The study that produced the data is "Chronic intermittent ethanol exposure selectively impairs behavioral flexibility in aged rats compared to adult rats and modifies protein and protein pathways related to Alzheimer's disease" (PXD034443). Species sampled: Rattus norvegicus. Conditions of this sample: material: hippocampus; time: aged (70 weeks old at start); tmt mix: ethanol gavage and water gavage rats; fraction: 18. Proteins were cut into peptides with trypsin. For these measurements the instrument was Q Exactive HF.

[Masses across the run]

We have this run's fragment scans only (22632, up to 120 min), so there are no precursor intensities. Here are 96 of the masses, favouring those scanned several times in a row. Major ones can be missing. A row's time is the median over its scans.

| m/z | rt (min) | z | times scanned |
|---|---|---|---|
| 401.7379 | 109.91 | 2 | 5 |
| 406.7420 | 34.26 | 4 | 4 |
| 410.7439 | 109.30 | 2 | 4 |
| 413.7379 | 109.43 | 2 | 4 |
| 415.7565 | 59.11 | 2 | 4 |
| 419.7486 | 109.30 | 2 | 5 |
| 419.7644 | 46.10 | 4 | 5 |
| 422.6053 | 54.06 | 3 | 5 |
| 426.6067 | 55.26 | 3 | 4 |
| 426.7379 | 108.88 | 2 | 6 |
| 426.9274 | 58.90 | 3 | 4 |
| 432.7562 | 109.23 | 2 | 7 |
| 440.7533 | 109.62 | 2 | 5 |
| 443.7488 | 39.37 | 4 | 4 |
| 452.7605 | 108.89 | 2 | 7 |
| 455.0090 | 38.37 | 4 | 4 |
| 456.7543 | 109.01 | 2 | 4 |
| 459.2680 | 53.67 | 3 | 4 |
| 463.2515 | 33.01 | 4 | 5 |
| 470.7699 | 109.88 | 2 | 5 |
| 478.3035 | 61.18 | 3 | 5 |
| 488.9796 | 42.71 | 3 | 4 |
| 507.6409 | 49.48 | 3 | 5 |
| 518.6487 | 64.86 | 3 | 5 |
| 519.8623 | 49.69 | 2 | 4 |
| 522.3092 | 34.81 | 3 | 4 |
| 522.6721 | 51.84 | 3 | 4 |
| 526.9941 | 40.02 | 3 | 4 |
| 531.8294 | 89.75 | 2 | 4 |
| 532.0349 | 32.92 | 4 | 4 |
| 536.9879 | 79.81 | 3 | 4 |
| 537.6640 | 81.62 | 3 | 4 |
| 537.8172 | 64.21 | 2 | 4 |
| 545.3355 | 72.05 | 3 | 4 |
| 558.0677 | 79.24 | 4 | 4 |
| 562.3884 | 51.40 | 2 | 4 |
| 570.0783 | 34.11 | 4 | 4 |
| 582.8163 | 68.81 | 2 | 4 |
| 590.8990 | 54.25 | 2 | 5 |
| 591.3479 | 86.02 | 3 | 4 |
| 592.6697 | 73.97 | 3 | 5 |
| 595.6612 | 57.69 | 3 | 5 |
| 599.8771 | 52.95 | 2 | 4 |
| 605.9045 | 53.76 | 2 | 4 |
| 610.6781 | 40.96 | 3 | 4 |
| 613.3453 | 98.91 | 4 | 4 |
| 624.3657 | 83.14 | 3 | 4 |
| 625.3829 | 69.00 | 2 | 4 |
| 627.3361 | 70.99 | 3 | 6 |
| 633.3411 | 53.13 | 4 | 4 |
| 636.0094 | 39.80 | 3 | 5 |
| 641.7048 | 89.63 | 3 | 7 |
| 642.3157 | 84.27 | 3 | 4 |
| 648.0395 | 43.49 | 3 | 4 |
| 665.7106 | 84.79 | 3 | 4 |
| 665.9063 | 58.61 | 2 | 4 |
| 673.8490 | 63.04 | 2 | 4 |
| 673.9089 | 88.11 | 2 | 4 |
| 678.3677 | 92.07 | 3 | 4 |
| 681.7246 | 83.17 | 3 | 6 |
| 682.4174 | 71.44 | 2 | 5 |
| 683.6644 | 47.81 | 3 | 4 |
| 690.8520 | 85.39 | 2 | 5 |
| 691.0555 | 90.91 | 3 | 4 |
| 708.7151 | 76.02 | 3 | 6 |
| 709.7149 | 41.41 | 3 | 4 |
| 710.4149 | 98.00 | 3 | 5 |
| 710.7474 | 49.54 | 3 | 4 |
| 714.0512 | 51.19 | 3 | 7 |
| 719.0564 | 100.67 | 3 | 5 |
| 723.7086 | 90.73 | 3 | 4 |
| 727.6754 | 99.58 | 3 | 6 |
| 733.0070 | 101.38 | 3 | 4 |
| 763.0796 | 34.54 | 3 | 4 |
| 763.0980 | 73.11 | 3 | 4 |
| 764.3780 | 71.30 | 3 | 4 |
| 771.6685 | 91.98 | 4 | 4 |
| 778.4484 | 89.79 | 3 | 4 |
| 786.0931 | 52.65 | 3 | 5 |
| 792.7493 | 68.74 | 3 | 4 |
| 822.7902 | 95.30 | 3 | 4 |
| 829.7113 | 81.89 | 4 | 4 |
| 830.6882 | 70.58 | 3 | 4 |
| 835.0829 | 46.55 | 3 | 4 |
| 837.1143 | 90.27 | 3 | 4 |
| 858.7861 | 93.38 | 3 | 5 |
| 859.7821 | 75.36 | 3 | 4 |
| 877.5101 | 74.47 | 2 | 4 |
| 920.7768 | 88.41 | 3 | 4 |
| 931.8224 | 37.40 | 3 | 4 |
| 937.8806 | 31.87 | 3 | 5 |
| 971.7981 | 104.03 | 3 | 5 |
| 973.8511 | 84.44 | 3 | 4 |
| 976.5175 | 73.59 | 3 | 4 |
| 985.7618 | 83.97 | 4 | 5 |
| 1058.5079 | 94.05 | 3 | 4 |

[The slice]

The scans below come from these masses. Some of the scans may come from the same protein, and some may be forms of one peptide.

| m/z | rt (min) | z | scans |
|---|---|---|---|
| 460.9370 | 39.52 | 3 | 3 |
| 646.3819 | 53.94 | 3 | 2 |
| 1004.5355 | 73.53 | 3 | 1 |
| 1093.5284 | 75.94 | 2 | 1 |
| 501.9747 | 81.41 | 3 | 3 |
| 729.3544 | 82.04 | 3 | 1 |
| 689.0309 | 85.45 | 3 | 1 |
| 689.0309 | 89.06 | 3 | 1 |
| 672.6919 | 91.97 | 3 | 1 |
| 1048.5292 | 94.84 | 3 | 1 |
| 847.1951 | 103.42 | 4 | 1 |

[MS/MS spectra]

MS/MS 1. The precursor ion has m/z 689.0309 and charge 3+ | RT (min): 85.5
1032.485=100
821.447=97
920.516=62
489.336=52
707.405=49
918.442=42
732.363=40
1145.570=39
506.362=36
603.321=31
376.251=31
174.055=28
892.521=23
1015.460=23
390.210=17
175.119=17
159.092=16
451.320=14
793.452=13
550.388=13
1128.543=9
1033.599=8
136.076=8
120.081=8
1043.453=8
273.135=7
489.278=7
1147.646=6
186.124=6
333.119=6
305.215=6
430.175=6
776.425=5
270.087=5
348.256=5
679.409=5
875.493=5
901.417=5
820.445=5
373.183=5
Identified fragments: 175.119 -> y1 +R; 390.210 -> y3 +SQ; 489.278 -> y4 +V; 603.321 -> y5 +N; 732.363 -> y6 +E; 918.442 -> y7 +W; 1032.485 -> y8 +N; 1145.570 -> y9 +I; 376.251 -> b1 +[TMTpro]-A; 489.336 -> b2 +I; 707.405 -> b3 +W[Dioxidation]; 821.447 -> b4 +N; 920.516 -> b5 +V; 1033.599 -> b6 +I; 1147.646 -> b7 +N; 373.183 -> y3-NH3; 901.417 -> y7-NH3; 1015.460 -> y8-NH3; 1128.543 -> y9-NH3; 348.256 -> a1; 679.409 -> a3; 793.452 -> a4; 892.521 -> a5; 333.119 -> internal W[Dioxidation]N; 430.175 -> internal NWE; 159.092 -> imm(W); 305.215 -> whole tag
Matches:
1. [TMTpro]-AIW[Dioxidation]NVINWENVSQR, probability 90%
Protein: Superoxide dismutase [Mn], mitochondrial (Sod2, P07895)

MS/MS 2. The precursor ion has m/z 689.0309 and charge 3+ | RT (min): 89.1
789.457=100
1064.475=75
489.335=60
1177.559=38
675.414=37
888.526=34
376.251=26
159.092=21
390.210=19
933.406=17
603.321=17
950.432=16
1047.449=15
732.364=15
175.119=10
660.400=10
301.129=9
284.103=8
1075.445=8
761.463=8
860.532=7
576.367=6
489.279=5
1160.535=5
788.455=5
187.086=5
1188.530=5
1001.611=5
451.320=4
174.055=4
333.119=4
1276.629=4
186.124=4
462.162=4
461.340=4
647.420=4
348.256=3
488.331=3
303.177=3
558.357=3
Same precursor as scan 1, but 4 min later. A modification may sit on another residue here, which would move the fragments between the two sites. Shared peaks include that scan's b1, b2, y1, y3, y4, y5 and y6.
Identified fragments: 175.119 -> y1 +R; 303.177 -> y2 +Q; 390.210 -> y3 +S; 489.279 -> y4 +V; 603.321 -> y5 +N; 732.364 -> y6 +E; 950.432 -> y7 +W[Dioxidation]; 1064.475 -> y8 +N; 1177.559 -> y9 +I; 1276.629 -> y10 +V; 376.251 -> b1 +[TMTpro]-A; 489.335 -> b2 +I; 675.414 -> b3 +W; 789.457 -> b4 +N; 888.526 -> b5 +V; 1001.611 -> b6 +I; 933.406 -> y7-NH3; 1047.449 -> y8-NH3; 1160.535 -> y9-NH3; 348.256 -> a1; 461.340 -> a2; 647.420 -> a3; 761.463 -> a4; 860.532 -> a5; 301.129 -> internal WN; 333.119 -> internal NW[Dioxidation]; 462.162 -> internal NW[Dioxidation]E; 159.092 -> imm(W)
Matches:
1. [TMTpro]-AIWNVINW[Dioxidation]ENVSQR, probability 90%
Protein: Superoxide dismutase [Mn], mitochondrial (Sod2, P07895)

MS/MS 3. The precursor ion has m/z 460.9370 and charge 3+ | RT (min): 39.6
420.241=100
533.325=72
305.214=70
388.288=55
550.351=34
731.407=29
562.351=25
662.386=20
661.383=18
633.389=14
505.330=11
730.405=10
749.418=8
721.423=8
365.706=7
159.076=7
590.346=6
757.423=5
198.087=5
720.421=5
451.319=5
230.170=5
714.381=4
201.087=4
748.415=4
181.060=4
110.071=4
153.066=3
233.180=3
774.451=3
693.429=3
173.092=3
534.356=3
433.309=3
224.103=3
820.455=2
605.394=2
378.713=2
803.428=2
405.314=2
Identified fragments: 451.319 -> y1 +K[TMTpro]; 562.351 -> y2 +E[Dehydrated]; 633.389 -> y3 +A; 720.421 -> y4 +S; 420.241 -> b1 +[TMTpro]-D; 533.325 -> b2 +L; 661.383 -> b3 +Q; 748.415 -> b4 +S; 433.309 -> y1-H2O; 730.405 -> b4-H2O; 505.330 -> a2; 159.076 -> internal SA; 305.214 -> whole tag
Matches:
1. [TMTpro]-DLQSAE[Dehydrated]K[TMTpro], probability 90%
Protein: Synaptotagmin-1 (Syt1, P21707)

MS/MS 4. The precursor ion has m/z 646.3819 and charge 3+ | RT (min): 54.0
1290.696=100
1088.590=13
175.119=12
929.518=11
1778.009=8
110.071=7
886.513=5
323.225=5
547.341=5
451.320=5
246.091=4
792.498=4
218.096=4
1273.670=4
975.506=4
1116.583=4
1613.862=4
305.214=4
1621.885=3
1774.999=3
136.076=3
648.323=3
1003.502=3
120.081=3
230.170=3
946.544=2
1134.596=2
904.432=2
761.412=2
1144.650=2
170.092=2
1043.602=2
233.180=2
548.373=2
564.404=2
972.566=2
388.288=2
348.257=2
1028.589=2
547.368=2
Identified fragments: nothing assigned
Matches: not identified

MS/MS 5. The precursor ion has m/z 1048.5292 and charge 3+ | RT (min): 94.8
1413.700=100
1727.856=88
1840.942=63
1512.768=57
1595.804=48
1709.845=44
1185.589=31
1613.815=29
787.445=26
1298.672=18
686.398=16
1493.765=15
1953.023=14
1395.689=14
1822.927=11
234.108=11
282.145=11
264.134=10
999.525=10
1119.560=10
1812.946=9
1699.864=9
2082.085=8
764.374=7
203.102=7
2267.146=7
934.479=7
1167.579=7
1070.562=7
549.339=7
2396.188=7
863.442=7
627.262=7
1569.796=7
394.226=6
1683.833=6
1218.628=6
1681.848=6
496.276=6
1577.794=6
Identified fragments: 234.108 -> y2 +TN; 549.339 -> b2 +[TMTpro]-MI; 686.398 -> b3 +H; 787.445 -> b4 +T; 394.226 -> b4++; 999.525 -> b6 +PD; 1070.562 -> b7 +A; 1185.589 -> b8 +D; 1298.672 -> b9 +L; 1413.700 -> b10 +D; 1512.768 -> b11 +V; 1613.815 -> b12 +T; 1727.856 -> b13 +N; 1840.942 -> b14 +I; 2082.085 -> b16 +LQ; 1167.579 -> b8-H2O; 1395.689 -> b10-H2O; 1595.804 -> b12-H2O; 1709.845 -> b13-H2O; 1822.927 -> b14-H2O; 1699.864 -> a13; 1812.946 -> a14; 203.102 -> internal TT; 627.262 -> internal PDADLD
Matches:
1. [TMTpro]-MIHTPDADLDVTNILQADEPTTLTTN, probability 99%
Protein: Aminoacyl tRNA synthase complex-interacting multifunctional protein 2 (Aimp2, Q32PX2)

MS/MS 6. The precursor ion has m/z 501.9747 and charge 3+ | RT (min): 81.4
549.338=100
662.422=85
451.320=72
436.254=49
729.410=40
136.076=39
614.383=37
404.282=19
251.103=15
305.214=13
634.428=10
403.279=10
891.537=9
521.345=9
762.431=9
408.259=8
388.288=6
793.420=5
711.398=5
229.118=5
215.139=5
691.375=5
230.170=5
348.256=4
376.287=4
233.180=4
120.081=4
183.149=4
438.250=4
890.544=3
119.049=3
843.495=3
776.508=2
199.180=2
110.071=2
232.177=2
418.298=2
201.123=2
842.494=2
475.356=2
Identified fragments: 451.320 -> y1 +K[TMTpro]; 614.383 -> y2 +Y; 729.410 -> y3 +D; 842.494 -> y4 +I; 436.254 -> b1 +[TMTpro]-M; 549.338 -> b2 +L; 662.422 -> b3 +L; 711.398 -> y3-H2O; 408.259 -> a1; 521.345 -> a2; 634.428 -> a3; 201.123 -> internal ID-CO; 229.118 -> internal ID; 136.076 -> imm(Y); 305.214 -> whole tag
Matches:
1. [TMTpro]-MLLIDYK[TMTpro], probability 99%
Protein: Plexin-A4 (Plxna4, D3ZES7)

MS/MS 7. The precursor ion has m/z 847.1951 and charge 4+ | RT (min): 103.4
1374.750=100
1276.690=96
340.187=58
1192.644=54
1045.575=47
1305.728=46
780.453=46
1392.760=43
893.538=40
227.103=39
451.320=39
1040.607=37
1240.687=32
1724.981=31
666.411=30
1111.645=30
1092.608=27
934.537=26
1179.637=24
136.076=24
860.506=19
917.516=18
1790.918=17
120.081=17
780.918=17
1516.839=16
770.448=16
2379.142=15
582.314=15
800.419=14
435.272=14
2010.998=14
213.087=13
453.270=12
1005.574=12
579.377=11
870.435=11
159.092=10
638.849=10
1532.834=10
Identified fragments: 435.272 -> y3 +FLR; 934.537 -> y8; 1005.574 -> y9 +A; 1092.608 -> y10 +S; 1179.637 -> y11 +S; 1276.690 -> y12 +P; 638.849 -> y12++; 770.448 -> b4; 917.516 -> b5 +F; 1045.575 -> b6 +Q; 1192.644 -> b7 +F; 1305.728 -> b8 +L; 1392.760 -> b9 +S; 1790.918 -> b12 +WPD; 2010.998 -> b14 +YG; 1374.750 -> b9-H2O; 780.918 -> b10-H2O++; 213.087 -> internal PD; 120.081 -> imm(F); 136.076 -> imm(Y); 159.092 -> imm(W)
Matches:
1. [TMTpro]-QVTHFQFLSWPDYGVPSSAASLIDFLR, probability 99%
Protein: Tyrosine-protein phosphatase non-receptor type 9 (Ptpn9, Q641Z2)

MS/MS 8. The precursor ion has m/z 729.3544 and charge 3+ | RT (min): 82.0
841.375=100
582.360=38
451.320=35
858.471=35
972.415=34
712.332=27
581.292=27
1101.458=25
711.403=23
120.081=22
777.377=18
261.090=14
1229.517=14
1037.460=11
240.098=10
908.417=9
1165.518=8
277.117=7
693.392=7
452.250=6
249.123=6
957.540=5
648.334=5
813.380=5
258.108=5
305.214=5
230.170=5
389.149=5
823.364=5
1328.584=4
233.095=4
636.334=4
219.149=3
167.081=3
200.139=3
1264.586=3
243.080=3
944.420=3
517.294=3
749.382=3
Identified fragments: 451.320 -> y1 +K[TMTpro]; 582.360 -> y2 +M; 711.403 -> y3 +E; 858.471 -> y4 +F; 957.540 -> y5 +V; 452.250 -> b1 +[TMTpro]-M[Oxidation]; 581.292 -> b2 +E; 712.332 -> b3 +M; 841.375 -> b4 +E; 972.415 -> b5 +M; 1101.458 -> b6 +E; 1229.517 -> b7 +Q; 1328.584 -> b8 +V; 693.392 -> y3-H2O; 517.294 -> b2-CH4SO; 648.334 -> b3-CH4SO; 777.377 -> b4-CH4SO; 823.364 -> b4-H2O; 908.417 -> b5-CH4SO; 1037.460 -> b6-CH4SO; 1165.518 -> b7-CH4SO; 1264.586 -> b8-CH4SO; 813.380 -> a4; 944.420 -> a5; 233.095 -> internal EM-CO; 240.098 -> internal EQ-H2O; 243.080 -> internal EM-H2O; 249.123 -> internal FE-CO; 258.108 -> internal EQ; 261.090 -> internal EM; 277.117 -> internal FE; 389.149 -> internal MEQ; 120.081 -> imm(F); 305.214 -> whole tag
Matches:
1. [TMTpro]-M[Oxidation]EMEMEQVFEMK[TMTpro], probability 99%
Protein: Septin-7 (Septin7, Q9WVC0)

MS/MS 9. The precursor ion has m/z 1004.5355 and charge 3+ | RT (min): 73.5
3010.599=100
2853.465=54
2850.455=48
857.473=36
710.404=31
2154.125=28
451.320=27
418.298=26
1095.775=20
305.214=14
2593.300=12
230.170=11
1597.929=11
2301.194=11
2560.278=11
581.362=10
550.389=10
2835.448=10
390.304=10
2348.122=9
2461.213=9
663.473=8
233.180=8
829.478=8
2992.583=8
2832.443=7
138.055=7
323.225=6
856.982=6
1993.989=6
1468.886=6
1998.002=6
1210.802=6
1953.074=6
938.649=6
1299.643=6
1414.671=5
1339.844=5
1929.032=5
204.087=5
Identified fragments: 451.320 -> y1 +K[TMTpro]; 550.389 -> y2 +V; 663.473 -> y3 +L; 1095.775 -> y4 +K[TMTpro]; 1210.802 -> y5 +N[Deamidated]; 1339.844 -> y6 +E; 1468.886 -> y7 +E; 1597.929 -> y8 +E; 856.982 -> y9++ +D; 1929.032 -> y11 +TD; 418.298 -> b1 +[TMTpro]-I; 581.362 -> b2 +Y; 710.404 -> b3 +E; 857.473 -> b4 +F; 1299.643 -> b8; 1414.671 -> b9 +D; 390.304 -> a1; 829.478 -> a4; 305.214 -> whole tag
Matches:
1. [TMTpro]-IYEFPETDDEEEN[Deamidated]K[TMTpro]LVK[TMTpro], probability 99%
Protein: Septin-7 (Septin7, Q9WVC0)

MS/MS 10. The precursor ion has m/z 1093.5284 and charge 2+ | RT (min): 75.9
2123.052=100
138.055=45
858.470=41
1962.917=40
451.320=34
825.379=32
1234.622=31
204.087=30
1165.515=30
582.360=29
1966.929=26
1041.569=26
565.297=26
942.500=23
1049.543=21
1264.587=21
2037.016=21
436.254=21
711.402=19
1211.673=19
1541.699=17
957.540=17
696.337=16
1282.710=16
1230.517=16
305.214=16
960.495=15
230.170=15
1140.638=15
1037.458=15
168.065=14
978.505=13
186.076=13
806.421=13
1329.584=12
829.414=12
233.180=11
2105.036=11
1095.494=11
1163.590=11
The same neutral mass as scan 8, at another charge, but 6 min earlier. A modification may sit on another residue here, which would move the fragments between the two sites. Shared peaks include that scan's y1, y2, y3, y4 and y5.
Identified fragments: 451.320 -> y1 +K[TMTpro]; 582.360 -> y2 +M; 711.402 -> y3 +E; 858.470 -> y4 +F; 957.540 -> y5 +V; 436.254 -> b1 +[TMTpro]-M; 565.297 -> b2 +E; 696.337 -> b3 +M; 825.379 -> b4 +E; 1037.458 -> b6-CH4SO; 1165.515 -> b7-CH4SO; 1264.587 -> b8-CH4SO; 305.214 -> whole tag
Matches:
1. [TMTpro]-MEMEM[Oxidation]EQVFEMK[TMTpro], probability 99%
Protein: Septin-7 (Septin7, Q9WVC0)

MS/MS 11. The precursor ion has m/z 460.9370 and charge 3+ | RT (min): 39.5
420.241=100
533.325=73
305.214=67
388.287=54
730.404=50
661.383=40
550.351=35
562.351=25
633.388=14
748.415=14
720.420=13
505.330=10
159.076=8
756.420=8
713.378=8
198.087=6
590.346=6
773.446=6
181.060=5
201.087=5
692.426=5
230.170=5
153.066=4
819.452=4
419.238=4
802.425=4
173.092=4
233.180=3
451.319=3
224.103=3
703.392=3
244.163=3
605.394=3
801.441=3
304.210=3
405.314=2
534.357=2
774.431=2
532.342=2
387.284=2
Same precursor as scan 3 and at about the same time. The peaks in common include that scan's b1, b2, b3, b4, y1, y2, y3 and y4.
Identified fragments: 451.319 -> y1 +K[TMTpro]; 562.351 -> y2 +E[Dehydrated]; 633.388 -> y3 +A; 720.420 -> y4 +S; 420.241 -> b1 +[TMTpro]-D; 533.325 -> b2 +L; 661.383 -> b3 +Q; 748.415 -> b4 +S; 819.452 -> b5 +A; 703.392 -> y4-NH3; 730.404 -> b4-H2O; 801.441 -> b5-H2O; 802.425 -> b5-NH3; 505.330 -> a2; 159.076 -> internal SA; 305.214 -> whole tag
Matches:
1. [TMTpro]-DLQSAE[Dehydrated]K[TMTpro], probability 90%
Protein: Synaptotagmin-1 (Syt1, P21707)

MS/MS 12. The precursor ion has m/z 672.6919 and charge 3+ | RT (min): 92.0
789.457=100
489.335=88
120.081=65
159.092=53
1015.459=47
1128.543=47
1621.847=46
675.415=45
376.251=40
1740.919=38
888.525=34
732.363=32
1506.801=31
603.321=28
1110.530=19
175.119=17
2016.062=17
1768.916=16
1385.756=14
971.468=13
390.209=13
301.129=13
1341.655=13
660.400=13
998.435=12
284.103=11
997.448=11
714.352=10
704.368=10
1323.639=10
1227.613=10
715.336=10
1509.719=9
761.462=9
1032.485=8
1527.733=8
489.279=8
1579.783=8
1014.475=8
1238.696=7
Compared with scan 1, the neutral mass is about 49.02 Da lighter. Recurring here: that scan's b1, b2, y1, y3, y4, y5 and y6.
Identified fragments: 175.119 -> y1 +R; 390.209 -> y3 +SQ; 489.279 -> y4 +V; 603.321 -> y5 +N; 732.363 -> y6 +E; 1015.459 -> y8 +N[Ammonia-loss]W; 1128.543 -> y9 +I; 1227.613 -> y10 +V; 1341.655 -> y11 +N; 1527.733 -> y12 +W; 376.251 -> b1 +[TMTpro]-A; 489.335 -> b2 +I; 675.415 -> b3 +W; 789.457 -> b4 +N; 888.525 -> b5 +V; 714.352 -> y6-H2O; 715.336 -> y6-NH3; 997.448 -> y8-H2O; 998.435 -> y8-NH3; 1110.530 -> y9-H2O; 1323.639 -> y11-H2O; 1509.719 -> y12-H2O; 761.462 -> a4; 2016.062 -> parent; 284.103 -> internal N[Ammonia-loss]W; 301.129 -> internal WN; 159.092 -> imm(W)
Matches:
1. [TMTpro]-AIWNVIN[Ammonia-loss]WENVSQR, probability 75%
Protein: Superoxide dismutase [Mn], mitochondrial (Sod2, P07895), if the peptide is right

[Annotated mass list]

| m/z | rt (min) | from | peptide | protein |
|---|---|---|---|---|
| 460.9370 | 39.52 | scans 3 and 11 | [TMTpro]-DLQSAE[Dehydrated]K[TMTpro] | Syt1 |
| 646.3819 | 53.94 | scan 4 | no label | - |
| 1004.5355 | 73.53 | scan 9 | [TMTpro]-IYEFPETDDEEEN[Deamidated]K[TMTpro]LVK[TMTpro] | Septin7 |
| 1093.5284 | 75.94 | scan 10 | [TMTpro]-MEMEM[Oxidation]EQVFEMK[TMTpro] | Septin7 |
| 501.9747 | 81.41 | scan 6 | [TMTpro]-MLLIDYK[TMTpro] | Plxna4 |
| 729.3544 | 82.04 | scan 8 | [TMTpro]-M[Oxidation]EMEMEQVFEMK[TMTpro] | Septin7 |
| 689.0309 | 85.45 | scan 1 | [TMTpro]-AIW[Dioxidation]NVINWENVSQR | Sod2 |
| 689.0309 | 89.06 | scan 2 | [TMTpro]-AIWNVINW[Dioxidation]ENVSQR | Sod2 |
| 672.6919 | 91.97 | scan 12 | [TMTpro]-AIWNVIN[Ammonia-loss]WENVSQR (uncertain) | Sod2, if the peptide is right |
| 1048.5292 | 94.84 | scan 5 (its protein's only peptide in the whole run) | [TMTpro]-MIHTPDADLDVTNILQADEPTTLTTN | Aimp2 (rests on one peptide) |
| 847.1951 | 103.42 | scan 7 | [TMTpro]-QVTHFQFLSWPDYGVPSSAASLIDFLR | Ptpn9 |

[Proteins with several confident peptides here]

- Scans 8, 9 and 10: 2 peptides of Septin-7 (Septin7, Q9WVC0). These scans cover residues 221-237 and 352-363 of its 436 residues.